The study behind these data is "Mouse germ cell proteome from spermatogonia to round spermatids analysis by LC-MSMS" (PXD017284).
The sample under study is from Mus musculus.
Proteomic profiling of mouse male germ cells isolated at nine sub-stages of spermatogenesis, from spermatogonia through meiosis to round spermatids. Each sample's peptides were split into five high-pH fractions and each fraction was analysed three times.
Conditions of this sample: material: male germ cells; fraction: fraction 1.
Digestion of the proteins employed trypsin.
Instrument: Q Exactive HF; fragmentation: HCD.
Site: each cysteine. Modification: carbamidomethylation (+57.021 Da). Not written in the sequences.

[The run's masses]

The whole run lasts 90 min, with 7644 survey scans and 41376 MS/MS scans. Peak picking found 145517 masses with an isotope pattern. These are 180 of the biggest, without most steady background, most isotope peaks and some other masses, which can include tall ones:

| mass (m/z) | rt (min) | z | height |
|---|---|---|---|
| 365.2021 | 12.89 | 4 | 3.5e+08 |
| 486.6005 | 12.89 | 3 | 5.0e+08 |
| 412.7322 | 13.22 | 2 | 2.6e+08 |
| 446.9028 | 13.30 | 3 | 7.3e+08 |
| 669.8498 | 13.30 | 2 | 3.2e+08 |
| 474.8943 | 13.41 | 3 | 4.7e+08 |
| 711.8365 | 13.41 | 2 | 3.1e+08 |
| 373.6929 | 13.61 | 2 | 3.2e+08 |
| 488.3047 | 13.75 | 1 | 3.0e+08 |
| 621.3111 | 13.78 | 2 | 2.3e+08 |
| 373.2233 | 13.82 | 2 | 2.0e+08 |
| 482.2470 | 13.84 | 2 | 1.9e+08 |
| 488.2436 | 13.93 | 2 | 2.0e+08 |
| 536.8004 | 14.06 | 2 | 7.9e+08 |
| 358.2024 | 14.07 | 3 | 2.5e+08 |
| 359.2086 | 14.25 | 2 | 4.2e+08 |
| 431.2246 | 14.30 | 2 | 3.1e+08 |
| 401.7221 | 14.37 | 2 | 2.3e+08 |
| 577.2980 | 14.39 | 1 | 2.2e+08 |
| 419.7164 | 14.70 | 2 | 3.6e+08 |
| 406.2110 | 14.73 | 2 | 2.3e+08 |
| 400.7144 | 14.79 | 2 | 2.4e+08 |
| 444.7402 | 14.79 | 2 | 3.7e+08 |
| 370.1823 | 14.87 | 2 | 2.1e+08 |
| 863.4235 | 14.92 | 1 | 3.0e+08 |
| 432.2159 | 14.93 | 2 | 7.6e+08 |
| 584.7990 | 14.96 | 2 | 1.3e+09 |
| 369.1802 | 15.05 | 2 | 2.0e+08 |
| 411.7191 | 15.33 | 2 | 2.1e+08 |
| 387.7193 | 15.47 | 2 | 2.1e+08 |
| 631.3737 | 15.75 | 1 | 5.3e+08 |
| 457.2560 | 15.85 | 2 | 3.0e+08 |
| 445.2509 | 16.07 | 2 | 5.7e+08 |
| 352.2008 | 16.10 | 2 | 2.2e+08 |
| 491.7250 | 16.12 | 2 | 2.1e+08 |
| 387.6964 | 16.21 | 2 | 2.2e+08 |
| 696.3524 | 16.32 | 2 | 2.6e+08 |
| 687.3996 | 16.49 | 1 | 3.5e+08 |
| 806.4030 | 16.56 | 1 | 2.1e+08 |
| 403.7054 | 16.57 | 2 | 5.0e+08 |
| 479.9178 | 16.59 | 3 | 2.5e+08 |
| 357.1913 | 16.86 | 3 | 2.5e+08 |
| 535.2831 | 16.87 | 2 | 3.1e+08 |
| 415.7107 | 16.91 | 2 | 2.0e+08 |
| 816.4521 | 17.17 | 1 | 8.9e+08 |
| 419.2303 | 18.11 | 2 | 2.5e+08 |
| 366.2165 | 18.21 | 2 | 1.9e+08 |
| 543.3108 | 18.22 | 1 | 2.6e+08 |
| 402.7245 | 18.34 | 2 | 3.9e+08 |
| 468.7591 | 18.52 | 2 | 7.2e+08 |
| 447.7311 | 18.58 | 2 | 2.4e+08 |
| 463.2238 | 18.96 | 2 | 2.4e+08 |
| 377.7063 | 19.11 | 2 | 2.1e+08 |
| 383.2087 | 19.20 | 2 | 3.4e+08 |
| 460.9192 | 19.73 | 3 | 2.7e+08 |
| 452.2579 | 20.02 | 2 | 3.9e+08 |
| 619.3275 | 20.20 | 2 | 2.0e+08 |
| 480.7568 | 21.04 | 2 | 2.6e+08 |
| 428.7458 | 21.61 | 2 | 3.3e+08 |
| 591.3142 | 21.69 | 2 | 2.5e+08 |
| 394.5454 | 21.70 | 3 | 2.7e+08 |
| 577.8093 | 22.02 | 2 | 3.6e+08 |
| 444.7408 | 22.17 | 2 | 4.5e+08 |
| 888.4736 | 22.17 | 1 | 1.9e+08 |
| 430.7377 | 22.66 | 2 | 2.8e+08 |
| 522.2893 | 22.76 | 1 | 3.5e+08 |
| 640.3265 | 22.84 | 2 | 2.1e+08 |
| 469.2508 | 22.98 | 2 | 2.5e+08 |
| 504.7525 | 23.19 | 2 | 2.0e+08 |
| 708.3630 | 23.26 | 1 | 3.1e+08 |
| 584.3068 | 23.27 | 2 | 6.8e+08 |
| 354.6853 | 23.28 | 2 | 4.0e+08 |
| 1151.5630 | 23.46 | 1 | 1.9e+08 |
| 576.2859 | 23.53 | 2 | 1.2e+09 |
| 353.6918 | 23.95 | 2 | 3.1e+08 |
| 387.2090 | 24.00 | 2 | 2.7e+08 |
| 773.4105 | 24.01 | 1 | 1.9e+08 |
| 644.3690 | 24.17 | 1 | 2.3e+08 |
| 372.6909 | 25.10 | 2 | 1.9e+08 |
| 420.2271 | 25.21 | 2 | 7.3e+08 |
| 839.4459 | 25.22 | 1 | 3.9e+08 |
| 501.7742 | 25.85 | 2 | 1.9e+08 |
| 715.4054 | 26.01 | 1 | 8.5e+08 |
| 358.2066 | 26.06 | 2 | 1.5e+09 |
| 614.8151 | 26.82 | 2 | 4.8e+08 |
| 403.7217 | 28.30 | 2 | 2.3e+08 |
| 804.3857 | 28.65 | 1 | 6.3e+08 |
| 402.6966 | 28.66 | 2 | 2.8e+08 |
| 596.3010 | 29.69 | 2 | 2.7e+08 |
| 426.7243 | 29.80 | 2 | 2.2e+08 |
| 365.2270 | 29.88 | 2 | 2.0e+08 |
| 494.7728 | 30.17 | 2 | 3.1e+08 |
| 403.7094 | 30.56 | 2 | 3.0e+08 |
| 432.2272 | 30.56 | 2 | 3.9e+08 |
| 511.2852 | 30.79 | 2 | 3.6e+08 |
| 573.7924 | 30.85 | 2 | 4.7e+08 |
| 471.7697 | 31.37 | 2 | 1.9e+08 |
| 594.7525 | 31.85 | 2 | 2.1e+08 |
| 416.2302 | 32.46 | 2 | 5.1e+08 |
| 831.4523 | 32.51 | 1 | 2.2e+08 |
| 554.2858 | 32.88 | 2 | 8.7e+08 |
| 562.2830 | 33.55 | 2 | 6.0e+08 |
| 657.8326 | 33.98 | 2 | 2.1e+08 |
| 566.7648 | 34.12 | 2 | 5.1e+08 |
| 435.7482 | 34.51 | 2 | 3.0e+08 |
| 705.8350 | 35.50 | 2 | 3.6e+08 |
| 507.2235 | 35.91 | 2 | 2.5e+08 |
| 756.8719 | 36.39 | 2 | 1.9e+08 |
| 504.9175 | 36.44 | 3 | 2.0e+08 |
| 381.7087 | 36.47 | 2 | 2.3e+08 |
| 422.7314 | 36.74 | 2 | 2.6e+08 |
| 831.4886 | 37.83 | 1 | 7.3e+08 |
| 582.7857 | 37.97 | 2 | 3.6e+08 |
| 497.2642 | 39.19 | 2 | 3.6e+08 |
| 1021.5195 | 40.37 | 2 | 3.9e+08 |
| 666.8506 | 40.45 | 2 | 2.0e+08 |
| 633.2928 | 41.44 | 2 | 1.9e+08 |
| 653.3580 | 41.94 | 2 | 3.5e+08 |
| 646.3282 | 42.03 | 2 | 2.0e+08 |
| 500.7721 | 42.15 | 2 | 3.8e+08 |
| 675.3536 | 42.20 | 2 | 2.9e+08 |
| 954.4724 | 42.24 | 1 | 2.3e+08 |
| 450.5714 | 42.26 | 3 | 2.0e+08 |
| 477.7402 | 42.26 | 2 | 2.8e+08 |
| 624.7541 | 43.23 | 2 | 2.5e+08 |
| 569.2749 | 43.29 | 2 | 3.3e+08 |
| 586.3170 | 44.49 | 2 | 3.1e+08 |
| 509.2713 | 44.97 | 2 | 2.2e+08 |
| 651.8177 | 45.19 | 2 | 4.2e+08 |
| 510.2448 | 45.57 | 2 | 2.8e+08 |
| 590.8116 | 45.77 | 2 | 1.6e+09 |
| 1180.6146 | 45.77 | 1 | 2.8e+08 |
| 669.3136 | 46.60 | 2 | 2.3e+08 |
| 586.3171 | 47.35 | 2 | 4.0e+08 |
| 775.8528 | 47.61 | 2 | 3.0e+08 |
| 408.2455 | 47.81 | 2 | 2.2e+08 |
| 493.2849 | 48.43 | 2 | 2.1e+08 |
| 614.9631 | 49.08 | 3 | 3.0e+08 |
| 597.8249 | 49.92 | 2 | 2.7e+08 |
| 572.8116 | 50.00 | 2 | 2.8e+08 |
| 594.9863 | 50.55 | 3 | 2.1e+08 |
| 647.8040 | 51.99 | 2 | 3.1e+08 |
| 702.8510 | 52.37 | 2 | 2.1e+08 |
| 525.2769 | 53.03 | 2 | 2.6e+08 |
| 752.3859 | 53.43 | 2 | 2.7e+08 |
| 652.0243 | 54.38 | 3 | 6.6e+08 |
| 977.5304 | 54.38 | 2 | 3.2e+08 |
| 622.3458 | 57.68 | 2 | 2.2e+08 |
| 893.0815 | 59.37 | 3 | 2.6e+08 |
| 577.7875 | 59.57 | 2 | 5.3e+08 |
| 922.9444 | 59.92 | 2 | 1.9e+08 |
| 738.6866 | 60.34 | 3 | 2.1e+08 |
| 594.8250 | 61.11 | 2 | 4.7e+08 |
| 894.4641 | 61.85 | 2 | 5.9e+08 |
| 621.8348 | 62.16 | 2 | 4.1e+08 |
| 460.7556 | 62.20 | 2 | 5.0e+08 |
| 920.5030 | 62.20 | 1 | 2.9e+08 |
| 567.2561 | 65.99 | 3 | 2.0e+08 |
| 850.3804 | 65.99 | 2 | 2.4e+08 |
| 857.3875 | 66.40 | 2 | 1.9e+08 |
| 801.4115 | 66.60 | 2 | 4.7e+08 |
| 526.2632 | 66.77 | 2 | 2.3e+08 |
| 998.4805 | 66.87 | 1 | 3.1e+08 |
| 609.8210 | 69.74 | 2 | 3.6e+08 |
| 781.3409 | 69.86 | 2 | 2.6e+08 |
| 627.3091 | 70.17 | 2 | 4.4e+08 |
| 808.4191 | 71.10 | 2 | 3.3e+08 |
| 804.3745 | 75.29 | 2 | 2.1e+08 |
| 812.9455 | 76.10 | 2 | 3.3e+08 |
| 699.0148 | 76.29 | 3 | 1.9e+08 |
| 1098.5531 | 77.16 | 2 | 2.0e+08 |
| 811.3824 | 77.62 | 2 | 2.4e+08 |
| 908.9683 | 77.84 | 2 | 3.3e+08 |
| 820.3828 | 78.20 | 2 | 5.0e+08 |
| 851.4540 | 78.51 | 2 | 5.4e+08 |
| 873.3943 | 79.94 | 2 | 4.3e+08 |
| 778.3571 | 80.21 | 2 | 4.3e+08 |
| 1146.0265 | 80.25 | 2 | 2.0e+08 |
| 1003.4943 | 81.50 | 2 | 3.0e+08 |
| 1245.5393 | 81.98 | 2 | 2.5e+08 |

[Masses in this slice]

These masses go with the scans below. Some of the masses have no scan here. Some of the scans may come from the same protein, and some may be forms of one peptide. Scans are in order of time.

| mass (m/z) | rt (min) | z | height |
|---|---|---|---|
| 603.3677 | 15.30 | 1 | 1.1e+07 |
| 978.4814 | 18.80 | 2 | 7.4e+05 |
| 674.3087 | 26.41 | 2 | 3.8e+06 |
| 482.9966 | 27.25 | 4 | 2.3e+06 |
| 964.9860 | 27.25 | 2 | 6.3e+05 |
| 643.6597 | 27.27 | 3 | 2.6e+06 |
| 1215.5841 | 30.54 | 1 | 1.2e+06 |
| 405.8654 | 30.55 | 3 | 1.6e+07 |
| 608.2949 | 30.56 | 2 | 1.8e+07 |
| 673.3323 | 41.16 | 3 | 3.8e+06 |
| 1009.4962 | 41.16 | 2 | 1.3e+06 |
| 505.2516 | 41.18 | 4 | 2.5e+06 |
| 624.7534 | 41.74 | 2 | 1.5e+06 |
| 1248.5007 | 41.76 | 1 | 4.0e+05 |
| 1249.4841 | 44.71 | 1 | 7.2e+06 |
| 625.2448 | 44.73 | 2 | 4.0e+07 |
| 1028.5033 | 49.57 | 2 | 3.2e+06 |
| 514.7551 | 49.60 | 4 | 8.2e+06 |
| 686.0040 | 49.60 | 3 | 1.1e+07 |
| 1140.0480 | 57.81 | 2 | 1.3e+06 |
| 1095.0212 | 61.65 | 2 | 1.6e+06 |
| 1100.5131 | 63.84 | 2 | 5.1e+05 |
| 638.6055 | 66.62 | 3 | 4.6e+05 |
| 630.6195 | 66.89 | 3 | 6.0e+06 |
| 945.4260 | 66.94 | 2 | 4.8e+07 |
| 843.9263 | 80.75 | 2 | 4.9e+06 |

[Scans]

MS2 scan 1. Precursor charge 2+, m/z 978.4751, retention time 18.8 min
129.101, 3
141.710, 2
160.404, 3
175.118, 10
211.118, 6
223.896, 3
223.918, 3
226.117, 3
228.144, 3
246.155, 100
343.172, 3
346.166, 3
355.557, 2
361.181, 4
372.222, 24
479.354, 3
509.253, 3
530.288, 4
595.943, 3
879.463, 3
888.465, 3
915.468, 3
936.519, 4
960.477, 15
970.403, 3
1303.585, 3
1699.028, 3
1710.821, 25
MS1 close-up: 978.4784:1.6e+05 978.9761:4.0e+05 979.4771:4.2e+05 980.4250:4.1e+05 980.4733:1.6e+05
Ranked matches: {"ARPSQLPEQSSSAQQN[Deamidated]AR": "fairly high, 90%"}
Source protein: a variant or close relative of Kinesin-like protein KIF2A (Kif2a, P28740)
Marked peaks: y1 175.118, b2-NH3 211.118, b2 228.144, y2 246.155, y3-H2O 343.172, y3 361.181, b8 879.463, y12 1303.585

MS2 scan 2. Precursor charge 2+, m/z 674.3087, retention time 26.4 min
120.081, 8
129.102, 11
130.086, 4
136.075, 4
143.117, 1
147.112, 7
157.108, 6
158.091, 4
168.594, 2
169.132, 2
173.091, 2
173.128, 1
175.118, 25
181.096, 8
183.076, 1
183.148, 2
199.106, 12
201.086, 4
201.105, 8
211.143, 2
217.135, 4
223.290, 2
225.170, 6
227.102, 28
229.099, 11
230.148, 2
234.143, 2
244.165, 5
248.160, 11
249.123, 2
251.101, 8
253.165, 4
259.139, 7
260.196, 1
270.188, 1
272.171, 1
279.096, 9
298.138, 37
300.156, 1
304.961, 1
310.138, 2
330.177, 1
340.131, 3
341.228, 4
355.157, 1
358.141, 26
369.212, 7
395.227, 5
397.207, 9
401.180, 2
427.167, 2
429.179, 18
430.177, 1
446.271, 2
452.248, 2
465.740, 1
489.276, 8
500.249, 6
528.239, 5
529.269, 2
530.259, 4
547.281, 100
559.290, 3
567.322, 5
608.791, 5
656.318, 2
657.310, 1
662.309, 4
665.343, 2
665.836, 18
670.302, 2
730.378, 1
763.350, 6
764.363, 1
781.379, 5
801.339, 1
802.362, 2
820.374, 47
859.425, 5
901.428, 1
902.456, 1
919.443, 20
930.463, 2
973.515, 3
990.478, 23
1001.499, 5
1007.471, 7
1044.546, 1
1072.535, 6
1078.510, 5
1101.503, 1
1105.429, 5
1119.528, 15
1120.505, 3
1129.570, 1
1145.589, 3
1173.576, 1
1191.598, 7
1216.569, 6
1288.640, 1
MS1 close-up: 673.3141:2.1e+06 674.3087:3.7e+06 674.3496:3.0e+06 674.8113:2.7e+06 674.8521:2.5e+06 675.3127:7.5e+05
Ranked matches: {"MPEAVGTDPSTSR": "high, 99%"}
Source protein: Apoptotic chromatin condensation inducer in the nucleus (Acin1, Q9JIX8)
Marked peaks: y1-H2O 157.108, y1-NH3 158.091, int EA-CO 173.091, y1 175.118, int EA-H2O 183.076, int PE-CO 199.106, int EA 201.086, a2 201.105, int PE 227.102, b2 229.099, int PEA 298.138, int EAV 300.156, b3-H2O 340.131, b3 358.141, int PEAV 397.207, a4 401.180, b4 429.179, y5-H2O 529.269, y5-NH3 530.259, y5 547.281, y12++ 608.791, y6 662.309, y7 763.350, b8 801.339, y8-H2O 802.362, y8 820.374, y9-H2O 901.428, y9 919.443, y10 990.478, y11-H2O 1101.503, y11 1119.528, y12 1216.569

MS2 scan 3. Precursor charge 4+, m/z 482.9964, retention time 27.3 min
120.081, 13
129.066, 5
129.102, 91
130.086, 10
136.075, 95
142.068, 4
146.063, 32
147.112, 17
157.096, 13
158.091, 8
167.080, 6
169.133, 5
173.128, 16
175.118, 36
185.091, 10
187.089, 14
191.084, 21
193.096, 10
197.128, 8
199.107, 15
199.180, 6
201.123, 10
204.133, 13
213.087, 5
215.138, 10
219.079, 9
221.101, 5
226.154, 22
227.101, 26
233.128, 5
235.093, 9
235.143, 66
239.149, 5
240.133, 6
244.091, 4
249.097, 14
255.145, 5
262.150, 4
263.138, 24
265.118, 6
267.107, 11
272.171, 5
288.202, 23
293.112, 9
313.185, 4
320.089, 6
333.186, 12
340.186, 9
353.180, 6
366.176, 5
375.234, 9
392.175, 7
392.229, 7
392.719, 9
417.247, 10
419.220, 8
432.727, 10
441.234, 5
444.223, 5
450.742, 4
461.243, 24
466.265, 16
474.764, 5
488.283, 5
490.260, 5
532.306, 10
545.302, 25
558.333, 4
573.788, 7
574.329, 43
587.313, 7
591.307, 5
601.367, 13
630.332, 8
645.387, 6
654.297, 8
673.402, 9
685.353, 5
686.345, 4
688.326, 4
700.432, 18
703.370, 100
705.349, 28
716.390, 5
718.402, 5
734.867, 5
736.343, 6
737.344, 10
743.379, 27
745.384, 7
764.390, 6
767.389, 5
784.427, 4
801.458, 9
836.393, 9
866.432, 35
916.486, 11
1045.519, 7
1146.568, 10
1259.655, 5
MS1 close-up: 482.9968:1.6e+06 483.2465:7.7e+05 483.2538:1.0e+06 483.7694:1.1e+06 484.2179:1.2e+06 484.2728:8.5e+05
Ranked matches: {"MSPKPELTEDQKQEIR": "high, 99%"}
Source protein: Centrin-2 (Cetn2, Q9R1K9)
Marked peaks: y1-NH3 158.091, y1 175.118, a2 191.084, b2 219.079, y2 288.202, int SPK 313.185, int PEL 340.186, y6-H2O++ 392.229, y6-NH3++ 392.719, y3 417.247, int PELT 441.234, b4 444.223, y4 545.302, y9++ 573.788, y10++ 630.332, y5 673.402, y11-NH3++ 686.345, y12-NH3++ 734.867, y12++ 743.379, y6-NH3 784.427, y6 801.458, b8-H2O 866.432, y7 916.486, y8 1045.519, y9 1146.568, y10 1259.655
Likely also present: VYELQASR, 2+, precursor 483.25. Ions: y2 262.150, b2 263.138, y3 333.186, y4 461.243, y5 574.329, y6 703.370

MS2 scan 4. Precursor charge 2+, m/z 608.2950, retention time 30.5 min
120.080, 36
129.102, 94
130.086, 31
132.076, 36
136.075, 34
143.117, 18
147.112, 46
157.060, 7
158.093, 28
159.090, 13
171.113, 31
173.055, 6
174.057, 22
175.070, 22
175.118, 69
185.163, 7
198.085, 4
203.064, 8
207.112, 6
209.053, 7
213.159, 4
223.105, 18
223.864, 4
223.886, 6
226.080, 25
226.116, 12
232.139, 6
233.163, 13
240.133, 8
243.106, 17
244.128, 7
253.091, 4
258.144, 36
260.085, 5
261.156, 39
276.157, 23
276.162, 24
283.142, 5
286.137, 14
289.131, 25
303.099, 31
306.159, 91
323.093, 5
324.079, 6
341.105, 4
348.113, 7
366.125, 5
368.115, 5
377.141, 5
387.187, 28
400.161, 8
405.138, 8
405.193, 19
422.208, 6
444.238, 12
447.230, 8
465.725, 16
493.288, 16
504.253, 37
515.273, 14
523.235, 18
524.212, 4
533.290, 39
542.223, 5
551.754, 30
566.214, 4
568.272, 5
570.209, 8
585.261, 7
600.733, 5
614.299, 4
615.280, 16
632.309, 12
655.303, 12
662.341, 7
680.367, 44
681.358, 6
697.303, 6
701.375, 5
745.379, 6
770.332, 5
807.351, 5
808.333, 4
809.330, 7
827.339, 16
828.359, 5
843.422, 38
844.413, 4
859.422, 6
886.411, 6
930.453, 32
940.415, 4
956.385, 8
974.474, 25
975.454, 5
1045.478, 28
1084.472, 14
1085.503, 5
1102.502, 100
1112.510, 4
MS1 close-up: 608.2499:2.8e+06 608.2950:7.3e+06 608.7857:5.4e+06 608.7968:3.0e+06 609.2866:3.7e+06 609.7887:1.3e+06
Ranked matches: {"IGN[Deamidated]SYFKEEK": "high, 99%"}
Source protein: Stress-induced-phosphoprotein 1 (Stip1, Q60864)
Marked peaks: imm F 120.080, y1-H2O 129.102, y1-NH3 130.086, imm Y 136.075, a2 143.117, y1 147.112, b2 171.113, a3 258.144, int GN[Deamidated]S 260.085, y2 276.157, b3 286.137, y3-H2O 387.187, y3 405.193, y6++ 422.208, y7++ 465.725, y4-H2O 515.273, y4 533.290, y9++ 551.754, int YFKE 568.272, y5-H2O 662.341, y5 680.367, y6 843.422, y7 930.453, y8 1045.478, y9 1102.502

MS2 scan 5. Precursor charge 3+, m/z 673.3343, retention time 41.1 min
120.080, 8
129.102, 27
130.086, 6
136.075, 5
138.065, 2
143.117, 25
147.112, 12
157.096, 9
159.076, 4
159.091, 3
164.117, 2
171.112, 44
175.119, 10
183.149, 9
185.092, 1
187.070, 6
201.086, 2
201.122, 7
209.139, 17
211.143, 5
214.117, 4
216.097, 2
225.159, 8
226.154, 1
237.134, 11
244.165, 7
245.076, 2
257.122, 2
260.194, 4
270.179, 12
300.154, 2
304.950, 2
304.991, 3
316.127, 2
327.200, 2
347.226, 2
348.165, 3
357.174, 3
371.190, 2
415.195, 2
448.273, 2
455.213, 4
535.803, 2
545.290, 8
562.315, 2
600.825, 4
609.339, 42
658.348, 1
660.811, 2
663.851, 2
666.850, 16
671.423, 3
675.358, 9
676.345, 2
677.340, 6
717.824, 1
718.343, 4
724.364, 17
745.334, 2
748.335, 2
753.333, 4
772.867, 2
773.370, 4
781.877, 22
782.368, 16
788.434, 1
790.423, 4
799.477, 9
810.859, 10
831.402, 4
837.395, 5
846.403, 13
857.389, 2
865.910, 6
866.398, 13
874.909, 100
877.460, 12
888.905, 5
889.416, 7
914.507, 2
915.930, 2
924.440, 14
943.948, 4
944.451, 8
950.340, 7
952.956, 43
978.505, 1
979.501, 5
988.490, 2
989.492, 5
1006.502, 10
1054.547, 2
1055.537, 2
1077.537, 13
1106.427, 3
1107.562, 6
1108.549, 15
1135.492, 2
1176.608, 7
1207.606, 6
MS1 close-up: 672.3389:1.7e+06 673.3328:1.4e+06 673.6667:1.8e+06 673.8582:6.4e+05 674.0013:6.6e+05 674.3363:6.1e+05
Ranked matches: {"LGVGEDDDFRDQGLTRPK": "high, 99%"}
Source protein: U3 small nucleolar RNA-associated protein 25 homolog (Utp25, Q8BTT6)
Marked peaks: imm F 120.080, y1-H2O 129.102, y1-NH3 130.086, a2 143.117, y1 147.112, int GV 157.096, int GE-CO 159.076, b2 171.112, int GE 187.070, int GVG 214.117, y2-H2O 226.154, y2 244.165, int ED 245.076, b3 270.179, b4 327.200, y9++ 535.803, y10-NH3++ 600.825, y10++ 609.339, y11-NH3++ 658.348, y11++ 666.850, y6 671.423, y12++ 724.364, y13-H2O++ 772.867, y13-NH3++ 773.370, y13++ 781.877, y7 799.477, y14-H2O++ 837.395, y14++ 846.403, y15-H2O++ 865.910, y15-NH3++ 866.398, y15++ 874.909, y8 914.507, y16-NH3++ 915.930, y16++ 924.440, y17-H2O++ 943.948, y17-NH3++ 944.451, y17++ 952.956

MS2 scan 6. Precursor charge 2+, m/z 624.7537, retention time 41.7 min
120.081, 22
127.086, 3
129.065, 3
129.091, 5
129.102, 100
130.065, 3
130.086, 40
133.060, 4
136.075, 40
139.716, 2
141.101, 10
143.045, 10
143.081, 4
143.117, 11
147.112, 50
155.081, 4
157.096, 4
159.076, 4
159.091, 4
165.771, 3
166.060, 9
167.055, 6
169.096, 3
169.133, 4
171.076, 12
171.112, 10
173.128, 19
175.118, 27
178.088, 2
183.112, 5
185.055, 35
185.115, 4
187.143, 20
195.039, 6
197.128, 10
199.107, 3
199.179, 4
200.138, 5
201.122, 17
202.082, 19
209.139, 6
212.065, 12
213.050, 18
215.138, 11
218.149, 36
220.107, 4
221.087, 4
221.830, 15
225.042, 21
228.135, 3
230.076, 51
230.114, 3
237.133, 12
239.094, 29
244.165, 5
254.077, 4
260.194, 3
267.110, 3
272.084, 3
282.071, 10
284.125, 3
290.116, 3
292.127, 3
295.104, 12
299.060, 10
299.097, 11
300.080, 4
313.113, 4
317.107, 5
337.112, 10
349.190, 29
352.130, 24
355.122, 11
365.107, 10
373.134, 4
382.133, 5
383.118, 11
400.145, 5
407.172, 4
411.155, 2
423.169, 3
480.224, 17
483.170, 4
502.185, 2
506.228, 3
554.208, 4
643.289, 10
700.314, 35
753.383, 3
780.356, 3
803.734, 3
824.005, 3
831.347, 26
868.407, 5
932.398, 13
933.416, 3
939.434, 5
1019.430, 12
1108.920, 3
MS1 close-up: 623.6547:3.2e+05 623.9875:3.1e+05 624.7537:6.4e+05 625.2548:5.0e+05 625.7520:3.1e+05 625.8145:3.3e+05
Ranked matches: {"DNSTMGYMMAK": "high, 99%"}
Source protein: Heat shock protein HSP 90-beta (Hsp90ab1, P11499)
Marked peaks: y1-H2O 129.102, y1-NH3 130.086, imm Y 136.075, y1 147.112, y2-H2O 200.138, y2-NH3 201.122, a2 202.082, b2-H2O 212.065, b2-NH3 213.050, y2 218.149, b2 230.076, int TMG 290.116, b3-H2O 299.097, b3-NH3 300.080, b3 317.107, y3 349.190, int MGY 352.130, b4-H2O 400.145, y4 480.224, int MGYM 483.170, y5 643.289, y6 700.314, y7 831.347, y8 932.398, y9 1019.430

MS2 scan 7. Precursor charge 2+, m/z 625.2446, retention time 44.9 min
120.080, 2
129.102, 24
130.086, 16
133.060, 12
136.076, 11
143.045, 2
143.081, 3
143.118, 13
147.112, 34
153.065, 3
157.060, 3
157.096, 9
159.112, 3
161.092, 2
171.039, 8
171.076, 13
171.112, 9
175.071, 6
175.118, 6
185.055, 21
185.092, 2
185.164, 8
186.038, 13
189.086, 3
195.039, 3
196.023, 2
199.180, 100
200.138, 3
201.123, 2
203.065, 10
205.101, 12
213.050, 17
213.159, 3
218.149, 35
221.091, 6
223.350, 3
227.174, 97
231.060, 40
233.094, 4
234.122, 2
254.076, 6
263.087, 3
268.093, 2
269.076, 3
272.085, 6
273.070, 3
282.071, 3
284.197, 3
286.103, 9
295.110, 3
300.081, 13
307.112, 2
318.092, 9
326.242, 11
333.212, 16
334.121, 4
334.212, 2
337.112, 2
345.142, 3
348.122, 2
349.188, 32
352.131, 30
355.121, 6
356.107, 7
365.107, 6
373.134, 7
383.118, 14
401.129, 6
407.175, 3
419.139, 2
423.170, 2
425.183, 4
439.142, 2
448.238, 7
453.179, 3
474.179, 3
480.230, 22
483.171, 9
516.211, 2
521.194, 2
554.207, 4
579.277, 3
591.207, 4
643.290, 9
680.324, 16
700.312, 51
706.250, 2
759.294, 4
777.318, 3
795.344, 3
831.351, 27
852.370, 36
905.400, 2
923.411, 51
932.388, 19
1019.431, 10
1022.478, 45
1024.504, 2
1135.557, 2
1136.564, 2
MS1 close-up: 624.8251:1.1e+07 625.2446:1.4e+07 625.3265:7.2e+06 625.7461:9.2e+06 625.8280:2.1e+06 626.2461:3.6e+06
Against scan 6, this peptide measures about 0.98 Da heavier. Shared peaks include that scan's y1, y2, y3, y4, y5, y6, y7 and y9. Shifted by that mass: that scan's b2 to 231.060, b3 to 318.092.
Ranked matches: {"DN[Deamidated]STMGYMMAK": "high, 99%"}
Source protein: Heat shock protein HSP 90-beta (Hsp90ab1, P11499)
Marked peaks: y1-H2O 129.102, y1-NH3 130.086, imm Y 136.076, y1 147.112, y2-H2O 200.138, y2-NH3 201.123, a2 203.065, b2-H2O 213.050, y2 218.149, b2 231.060, b3-H2O 300.081, b3 318.092, int MMA 334.121, y3 349.188, int MGY 352.131, b4-H2O 401.129, b4 419.139, int TMGY 453.179, y4 480.230, int MGYM 483.171, y5 643.290, y6 700.312, y7 831.351, y9 1019.431

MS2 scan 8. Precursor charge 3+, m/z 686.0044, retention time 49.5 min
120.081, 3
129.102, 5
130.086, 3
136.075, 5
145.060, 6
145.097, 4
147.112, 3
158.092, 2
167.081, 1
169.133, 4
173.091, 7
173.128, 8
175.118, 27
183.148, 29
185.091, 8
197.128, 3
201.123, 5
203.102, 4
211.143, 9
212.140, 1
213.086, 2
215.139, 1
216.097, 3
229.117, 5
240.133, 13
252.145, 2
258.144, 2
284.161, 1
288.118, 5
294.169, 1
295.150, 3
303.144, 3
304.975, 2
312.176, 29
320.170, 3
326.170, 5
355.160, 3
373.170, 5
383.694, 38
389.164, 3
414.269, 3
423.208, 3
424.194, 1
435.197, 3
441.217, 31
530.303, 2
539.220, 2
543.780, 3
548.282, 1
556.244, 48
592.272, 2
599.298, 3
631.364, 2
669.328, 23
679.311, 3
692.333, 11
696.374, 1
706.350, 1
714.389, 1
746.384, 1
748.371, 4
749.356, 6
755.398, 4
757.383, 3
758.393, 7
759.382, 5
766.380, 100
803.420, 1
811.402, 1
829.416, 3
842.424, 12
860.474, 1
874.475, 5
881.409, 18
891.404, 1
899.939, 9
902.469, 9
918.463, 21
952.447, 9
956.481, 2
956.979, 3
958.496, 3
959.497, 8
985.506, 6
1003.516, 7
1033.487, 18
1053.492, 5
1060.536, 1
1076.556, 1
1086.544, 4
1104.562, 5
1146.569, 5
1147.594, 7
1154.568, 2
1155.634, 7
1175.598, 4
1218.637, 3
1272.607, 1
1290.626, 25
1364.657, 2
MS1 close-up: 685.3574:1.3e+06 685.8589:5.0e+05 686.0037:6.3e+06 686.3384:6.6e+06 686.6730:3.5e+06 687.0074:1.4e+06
Ranked matches: {"GSLDYRPLTTADPIDEHR": "high, 99%"}
Source protein: Kinesin-like protein KIF2A (Kif2a, P28740)
Marked peaks: imm Y 136.075, b2 145.060, int TA-CO 145.097, y1-NH3 158.092, int TA 173.091, int SL-CO 173.128, y1 175.118, int PL-CO 183.148, int DP-CO 185.091, int LT-H2O 197.128, int SL 201.123, int TT 203.102, int PL 211.143, int DP 213.086, int LT 215.139, int LD 229.117, b3-H2O 240.133, b3 258.144, int TAD 288.118, y2-NH3 295.150, y2 312.176, int YR 320.170, int DPI 326.170, b4-H2O 355.160, b4 373.170, y6++ 383.694, int TTAD 389.164, y3-H2O 423.208, y3-NH3 424.194, int DYR 435.197, y3 441.217, int YRPL 530.303, y4-NH3 539.220, b10-H2O++ 543.780, int LDYR 548.282, y4 556.244, int PIDEH 592.272, int PLTTAD 599.298, y5 669.328, b6 692.333, y6-H2O 748.371, y6-NH3 749.356, y6 766.380, y14++ 842.424, a8 874.475, y7 881.409, y15++ 899.939, b8 902.469, y8 952.447, y16++ 956.481, y16++ iso1 956.979, b9-H2O 985.506, b9 1003.516, y9 1053.492, b10-H2O 1086.544, b10 1104.562, b11 1175.598, b12-H2O 1272.607, b12 1290.626

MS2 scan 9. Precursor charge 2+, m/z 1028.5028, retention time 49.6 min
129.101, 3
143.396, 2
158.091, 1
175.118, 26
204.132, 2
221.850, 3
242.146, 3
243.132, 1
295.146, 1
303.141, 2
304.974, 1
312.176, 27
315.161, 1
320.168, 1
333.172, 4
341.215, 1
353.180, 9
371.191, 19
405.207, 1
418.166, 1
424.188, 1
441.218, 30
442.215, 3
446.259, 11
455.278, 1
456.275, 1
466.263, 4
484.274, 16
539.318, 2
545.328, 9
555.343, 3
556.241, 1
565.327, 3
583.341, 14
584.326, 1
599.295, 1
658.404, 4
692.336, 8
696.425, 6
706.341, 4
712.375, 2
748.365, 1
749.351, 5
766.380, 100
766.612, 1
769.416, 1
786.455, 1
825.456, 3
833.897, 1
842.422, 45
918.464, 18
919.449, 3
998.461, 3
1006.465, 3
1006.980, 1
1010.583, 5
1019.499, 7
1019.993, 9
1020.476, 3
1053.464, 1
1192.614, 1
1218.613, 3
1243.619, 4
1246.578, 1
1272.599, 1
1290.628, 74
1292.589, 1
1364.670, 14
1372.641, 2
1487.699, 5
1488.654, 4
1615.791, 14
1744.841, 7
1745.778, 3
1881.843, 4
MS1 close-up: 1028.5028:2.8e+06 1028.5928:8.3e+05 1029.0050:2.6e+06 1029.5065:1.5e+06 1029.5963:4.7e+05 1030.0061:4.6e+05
Same neutral mass as scan 8, at another charge and at about the same time. The peaks in common include that scan's b6, b12, y1, y2, y3, y4, y6 and y14++.
Ranked matches: {"GSLDYRPLTTADPIDEHR": "fairly high, 90%"}
Source protein: Kinesin-like protein KIF2A (Kif2a, P28740)
Marked peaks: y1-NH3 158.091, y1 175.118, y2 312.176, int YR 320.168, y3-NH3 424.188, y3 441.218, int PLTTA 484.274, y4 556.241, b6 692.336, y6-H2O 748.365, y6-NH3 749.351, y6 766.380, y14++ 842.422, parent-H2O++ 1019.499, parent-NH3++ 1019.993, b12 1290.628, y12 1364.670, b15 1615.791, b16 1744.841

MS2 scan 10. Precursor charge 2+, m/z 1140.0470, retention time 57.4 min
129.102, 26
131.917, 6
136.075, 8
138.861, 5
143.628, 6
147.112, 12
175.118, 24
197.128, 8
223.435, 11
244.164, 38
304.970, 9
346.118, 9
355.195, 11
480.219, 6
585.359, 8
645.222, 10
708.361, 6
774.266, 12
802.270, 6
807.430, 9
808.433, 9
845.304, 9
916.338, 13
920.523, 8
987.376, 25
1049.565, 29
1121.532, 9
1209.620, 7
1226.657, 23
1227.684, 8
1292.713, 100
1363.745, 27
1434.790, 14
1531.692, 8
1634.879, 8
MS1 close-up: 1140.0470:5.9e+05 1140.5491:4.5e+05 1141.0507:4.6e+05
Ranked matches: {"DPSCGQEAAAPSGPQLQVLEPK": "fairly high, 90%"}
Source protein: Apoptotic chromatin condensation inducer in the nucleus (Acin1, Q9JIX8)
Marked peaks: y1-H2O 129.102, y1 147.112, y2 244.164, int CGQ 346.118, y3-H2O 355.195, y5 585.359, b6 645.222, b7 774.266, b8 845.304, b9 916.338, b10 987.376, y12 1292.713, y13 1363.745, y14 1434.790, y16 1634.879

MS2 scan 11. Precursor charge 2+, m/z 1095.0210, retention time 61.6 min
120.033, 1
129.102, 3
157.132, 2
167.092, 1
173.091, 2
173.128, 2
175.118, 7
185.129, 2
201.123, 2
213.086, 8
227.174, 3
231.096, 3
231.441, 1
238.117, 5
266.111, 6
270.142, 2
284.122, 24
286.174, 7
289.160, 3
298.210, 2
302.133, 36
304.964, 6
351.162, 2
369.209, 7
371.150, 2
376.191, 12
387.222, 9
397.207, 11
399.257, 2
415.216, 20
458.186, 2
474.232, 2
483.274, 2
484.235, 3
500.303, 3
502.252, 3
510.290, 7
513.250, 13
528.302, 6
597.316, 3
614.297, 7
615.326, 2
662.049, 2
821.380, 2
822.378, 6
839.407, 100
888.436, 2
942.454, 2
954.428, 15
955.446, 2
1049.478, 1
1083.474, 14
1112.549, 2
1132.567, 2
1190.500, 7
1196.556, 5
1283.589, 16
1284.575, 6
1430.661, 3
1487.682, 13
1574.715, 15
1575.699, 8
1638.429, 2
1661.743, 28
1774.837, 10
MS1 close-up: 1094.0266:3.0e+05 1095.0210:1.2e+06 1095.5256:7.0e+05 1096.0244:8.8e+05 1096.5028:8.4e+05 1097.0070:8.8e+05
Ranked matches: {"ETALLSSGFSLEDPQTHSNR": "high, 99%"}
Source protein: Heat shock protein HSP 90-beta (Hsp90ab1, P11499)
Marked peaks: int AL-CO 157.132, int TA 173.091, int LS-CO 173.128, y1 175.118, int AL 185.129, int LS 201.123, b2-H2O 213.086, int LL 227.174, b2 231.096, b3-H2O 284.122, int TAL 286.174, y2 289.160, int ALL 298.210, b3 302.133, y3 376.191, a4 387.222, b4-H2O 397.207, int TALL 399.257, b4 415.216, a5 500.303, b5-H2O 510.290, y4 513.250, b5 528.302, b6-H2O 597.316, y5 614.297, b6 615.326, y7-NH3 822.378, y7 839.407, b9-H2O 888.436, y8 954.428, y9 1083.474, y10 1196.556, y11 1283.589, y12 1430.661, y13 1487.682, y14 1574.715, y15 1661.743, y16 1774.837

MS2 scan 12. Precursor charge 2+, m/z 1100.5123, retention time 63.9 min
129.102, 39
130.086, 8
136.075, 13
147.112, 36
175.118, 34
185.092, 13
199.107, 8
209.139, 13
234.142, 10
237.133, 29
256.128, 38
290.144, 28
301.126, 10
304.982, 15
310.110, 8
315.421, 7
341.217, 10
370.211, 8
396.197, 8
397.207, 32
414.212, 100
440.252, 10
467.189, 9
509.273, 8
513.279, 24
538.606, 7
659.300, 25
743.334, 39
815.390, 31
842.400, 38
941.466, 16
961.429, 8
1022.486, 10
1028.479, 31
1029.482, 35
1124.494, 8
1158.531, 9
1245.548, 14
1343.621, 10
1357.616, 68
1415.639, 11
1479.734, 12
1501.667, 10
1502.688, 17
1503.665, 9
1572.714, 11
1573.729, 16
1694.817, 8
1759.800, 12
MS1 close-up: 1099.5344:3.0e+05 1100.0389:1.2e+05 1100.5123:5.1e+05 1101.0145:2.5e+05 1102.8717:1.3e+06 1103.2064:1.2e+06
Ranked matches: {"IYHVDDVPSGSVDGVFDYSK isolated at M+1": "high, 99%"}
Source protein: WD repeat-containing protein 35 (Wdr35, Q8BND3)
Marked peaks: y1-H2O 129.102, y1-NH3 130.086, imm Y 136.075, y1 147.112, int PS 185.092, int HV-CO 209.139, y2 234.142, int HV 237.133, int YH 301.126, b3-H2O 396.197, y3 397.207, b3 414.212, int HVDD 467.189, b4 513.279, y5 659.300, b6 743.334, y7 815.390, b7 842.400, y9 1029.482, y13 1357.616

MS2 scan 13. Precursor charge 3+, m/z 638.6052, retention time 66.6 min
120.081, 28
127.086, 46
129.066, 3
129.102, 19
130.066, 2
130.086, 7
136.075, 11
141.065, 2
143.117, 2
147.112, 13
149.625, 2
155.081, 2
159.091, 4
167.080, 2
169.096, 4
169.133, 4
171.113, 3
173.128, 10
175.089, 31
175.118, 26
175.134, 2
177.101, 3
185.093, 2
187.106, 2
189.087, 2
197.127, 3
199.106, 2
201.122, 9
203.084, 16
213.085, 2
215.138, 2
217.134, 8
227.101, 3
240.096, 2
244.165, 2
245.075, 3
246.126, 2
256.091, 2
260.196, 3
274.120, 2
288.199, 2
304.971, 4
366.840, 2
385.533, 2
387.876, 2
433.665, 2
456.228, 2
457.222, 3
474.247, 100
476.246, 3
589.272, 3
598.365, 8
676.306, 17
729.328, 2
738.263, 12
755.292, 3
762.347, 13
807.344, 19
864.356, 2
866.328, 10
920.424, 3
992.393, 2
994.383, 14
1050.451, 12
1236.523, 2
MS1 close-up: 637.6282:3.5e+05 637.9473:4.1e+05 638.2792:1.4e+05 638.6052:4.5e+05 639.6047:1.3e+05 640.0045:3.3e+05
Ranked matches: {"AMADPEVQQIMSDPAMR + an aluminium ion in place of three protons (+23.958 Da) (site open)": "fairly high, 90%"}
Source protein: Stress-induced-phosphoprotein 1 (Stip1, Q60864)
Marked peaks: int PA 169.096, a2 175.089, y1 175.118, int DP-CO 185.093, int PE-CO 199.106, b2 203.084, int DP 213.085, int PE 227.101, a3 246.126, b3 274.120, y4-NH3 457.222, y4 474.247, y5 589.272, y6 676.306, b7 738.263, y7 807.344, b8 866.328, y8 920.424, b9 994.383

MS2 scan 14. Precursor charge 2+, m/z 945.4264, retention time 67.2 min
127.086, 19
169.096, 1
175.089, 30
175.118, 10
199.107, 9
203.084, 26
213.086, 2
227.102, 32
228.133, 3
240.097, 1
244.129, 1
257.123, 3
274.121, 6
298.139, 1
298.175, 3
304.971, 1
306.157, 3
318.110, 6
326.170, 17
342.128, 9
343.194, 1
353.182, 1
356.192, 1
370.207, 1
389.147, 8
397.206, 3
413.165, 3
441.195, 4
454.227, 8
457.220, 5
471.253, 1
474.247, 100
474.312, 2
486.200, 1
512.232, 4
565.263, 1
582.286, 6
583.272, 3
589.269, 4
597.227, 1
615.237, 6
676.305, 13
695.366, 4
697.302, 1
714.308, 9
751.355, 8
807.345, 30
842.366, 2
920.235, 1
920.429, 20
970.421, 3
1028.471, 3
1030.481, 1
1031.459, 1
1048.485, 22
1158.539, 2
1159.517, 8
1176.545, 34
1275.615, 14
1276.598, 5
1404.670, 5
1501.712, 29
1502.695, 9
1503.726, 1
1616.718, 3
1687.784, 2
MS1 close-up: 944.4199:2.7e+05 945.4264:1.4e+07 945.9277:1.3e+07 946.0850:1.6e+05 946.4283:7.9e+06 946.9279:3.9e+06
Relative to scan 13, the neutral mass is about 23.96 Da lighter. The peaks in common include scan 13's b2, b3, y1, y4, y5, y6, y7 and y8. Moved by the same mass: scan 13's b7 to 714.308, b8 to 842.366, b9 to 970.421.
Ranked matches: {"AMADPEVQQIMSDPAMR": "high, 99%"}
Source protein: Stress-induced-phosphoprotein 1 (Stip1, Q60864)
Marked peaks: int PA 169.096, a2 175.089, y1 175.118, int PE-CO 199.107, b2 203.084, int DP 213.086, int PE 227.102, int VQ 228.133, int QQ 257.123, b3 274.121, y2 306.157, int MAD 318.110, int PEV 326.170, int DPE 342.128, int VQQ 356.192, int QQI 370.207, b4 389.147, int ADPE 413.165, int DPEV 441.195, int PEVQ 454.227, y4-NH3 457.220, y4 474.247, b5 486.200, int PEVQQ 582.286, y5 589.269, b6-H2O 597.227, b6 615.237, y6 676.305, int PEVQQI 695.366, b7 714.308, y13++ 751.355, y7 807.345, b8 842.366, y8 920.429, b9 970.421, y9-H2O 1030.481, y9-NH3 1031.459, y9 1048.485, y10-H2O 1158.539, y10-NH3 1159.517, y10 1176.545, y11 1275.615, y12 1404.670, y13 1501.712, y14 1616.718, y15 1687.784

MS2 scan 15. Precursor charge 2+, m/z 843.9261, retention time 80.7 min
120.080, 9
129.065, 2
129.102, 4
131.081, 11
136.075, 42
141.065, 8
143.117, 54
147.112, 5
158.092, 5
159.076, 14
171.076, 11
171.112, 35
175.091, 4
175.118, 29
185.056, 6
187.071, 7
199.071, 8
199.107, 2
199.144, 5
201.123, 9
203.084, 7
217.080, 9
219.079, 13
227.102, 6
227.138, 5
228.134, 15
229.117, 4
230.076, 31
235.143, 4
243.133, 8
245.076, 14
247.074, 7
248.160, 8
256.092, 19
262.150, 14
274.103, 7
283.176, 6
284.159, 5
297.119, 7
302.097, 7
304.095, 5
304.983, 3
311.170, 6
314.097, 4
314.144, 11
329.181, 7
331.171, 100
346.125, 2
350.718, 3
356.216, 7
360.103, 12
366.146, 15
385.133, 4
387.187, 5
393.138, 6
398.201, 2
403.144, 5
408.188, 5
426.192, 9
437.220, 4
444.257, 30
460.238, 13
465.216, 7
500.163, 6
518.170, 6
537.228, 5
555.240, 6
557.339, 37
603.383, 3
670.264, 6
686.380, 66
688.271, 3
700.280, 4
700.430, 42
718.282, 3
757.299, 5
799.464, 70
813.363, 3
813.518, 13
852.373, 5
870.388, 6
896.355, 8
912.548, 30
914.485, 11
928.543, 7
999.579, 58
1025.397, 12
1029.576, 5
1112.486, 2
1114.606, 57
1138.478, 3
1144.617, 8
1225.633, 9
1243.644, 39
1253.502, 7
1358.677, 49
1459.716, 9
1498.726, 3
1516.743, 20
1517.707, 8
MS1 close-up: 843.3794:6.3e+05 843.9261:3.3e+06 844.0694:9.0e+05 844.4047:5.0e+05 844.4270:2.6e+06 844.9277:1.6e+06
Ranked matches: {"GLGTDEDSILN[Ammonia-loss]LLTSR": "medium, 70%", "none of these": "very low, 30%"}
Source protein: Annexin A5 (Anxa5, P48036), if the peptide is right
Marked peaks: int GT-CO 131.081, int GT-H2O 141.065, a2 143.117, y1-NH3 158.092, int GT 159.076, b2 171.112, y1 175.118, int TD-H2O 199.071, int SI 201.123, int TD 217.080, b3 228.134, int DE 245.076, int GTD-H2O 256.092, y2 262.150, int GTD 274.103, b4-H2O 311.170, b4 329.181, int TDE 346.125, int DED 360.103, int LGTD 387.187, int GTDE 403.144, b5-H2O 426.192, b6-H2O 555.240, b7-H2O 670.264, y6 686.380, b7 688.271, b8-H2O 757.299, y7 799.464, b9-H2O 870.388, y8 912.548, y9 999.579, y10 1114.606, y11-H2O 1225.633, y11 1243.644, y12 1358.677, y13 1459.716, y14-H2O 1498.726, y14 1516.743

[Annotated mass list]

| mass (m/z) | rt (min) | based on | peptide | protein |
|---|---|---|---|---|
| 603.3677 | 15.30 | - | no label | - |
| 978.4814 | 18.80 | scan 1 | ARPSQLPEQSSSAQQN[Deamidated]AR | a variant or close relative of Kif2a |
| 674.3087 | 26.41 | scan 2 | MPEAVGTDPSTSR | Acin1 |
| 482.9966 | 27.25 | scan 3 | MSPKPELTEDQKQEIR | Cetn2 |
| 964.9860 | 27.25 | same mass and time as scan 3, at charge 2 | MSPKPELTEDQKQEIR | Cetn2 |
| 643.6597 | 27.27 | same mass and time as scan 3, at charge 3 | MSPKPELTEDQKQEIR | Cetn2 |
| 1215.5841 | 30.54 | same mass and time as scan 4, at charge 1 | IGN[Deamidated]SYFKEEK | Stip1 |
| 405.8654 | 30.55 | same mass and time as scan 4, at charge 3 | IGN[Deamidated]SYFKEEK | Stip1 |
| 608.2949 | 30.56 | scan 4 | IGN[Deamidated]SYFKEEK | Stip1 |
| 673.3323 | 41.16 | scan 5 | LGVGEDDDFRDQGLTRPK | Utp25 |
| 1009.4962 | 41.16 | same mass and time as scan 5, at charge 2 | LGVGEDDDFRDQGLTRPK | Utp25 |
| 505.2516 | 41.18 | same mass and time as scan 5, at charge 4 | LGVGEDDDFRDQGLTRPK | Utp25 |
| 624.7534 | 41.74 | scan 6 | DNSTMGYMMAK | Hsp90ab1 |
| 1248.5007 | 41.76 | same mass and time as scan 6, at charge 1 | DNSTMGYMMAK | Hsp90ab1 |
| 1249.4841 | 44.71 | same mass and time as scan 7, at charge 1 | DN[Deamidated]STMGYMMAK | Hsp90ab1 |
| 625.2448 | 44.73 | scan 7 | DN[Deamidated]STMGYMMAK | Hsp90ab1 |
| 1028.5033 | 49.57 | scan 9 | GSLDYRPLTTADPIDEHR | Kif2a |
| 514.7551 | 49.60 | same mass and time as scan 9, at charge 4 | GSLDYRPLTTADPIDEHR | Kif2a |
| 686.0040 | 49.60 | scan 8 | GSLDYRPLTTADPIDEHR | Kif2a |
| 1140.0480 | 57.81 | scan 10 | DPSCGQEAAAPSGPQLQVLEPK | Acin1 |
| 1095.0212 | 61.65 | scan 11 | ETALLSSGFSLEDPQTHSNR | Hsp90ab1 |
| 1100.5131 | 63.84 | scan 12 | IYHVDDVPSGSVDGVFDYSK isolated at M+1 | Wdr35 |
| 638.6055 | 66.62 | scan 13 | AMADPEVQQIMSDPAMR with an aluminium ion in place of three protons (+23.958 Da) (unlocalised) | Stip1 |
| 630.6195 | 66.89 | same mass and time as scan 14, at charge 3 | AMADPEVQQIMSDPAMR | Stip1 |
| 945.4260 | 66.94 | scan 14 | AMADPEVQQIMSDPAMR | Stip1 |
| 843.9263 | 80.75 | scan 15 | GLGTDEDSILN[Ammonia-loss]LLTSR (uncertain) | Anxa5, if the peptide is right |

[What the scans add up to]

- Scans 1, 8 and 9: 2 peptides of Kinesin-like protein KIF2A (Kif2a, P28740) or of its close relatives.
- Scans 2 and 10: 2 peptides of Apoptotic chromatin condensation inducer in the nucleus (Acin1, Q9JIX8). These scans cover residues 45-57 and 673-694 of its 1338 residues.
- Scans 4, 13 and 14: 2 peptides of Stress-induced-phosphoprotein 1 (Stip1, Q60864). These scans cover residues 306-315 and 489-505 of its 543 residues.
- Scans 6, 7 and 11: 2 peptides of Heat shock protein HSP 90-beta (Hsp90ab1, P11499). These scans cover residues 613-623 and 660-679 of its 724 residues.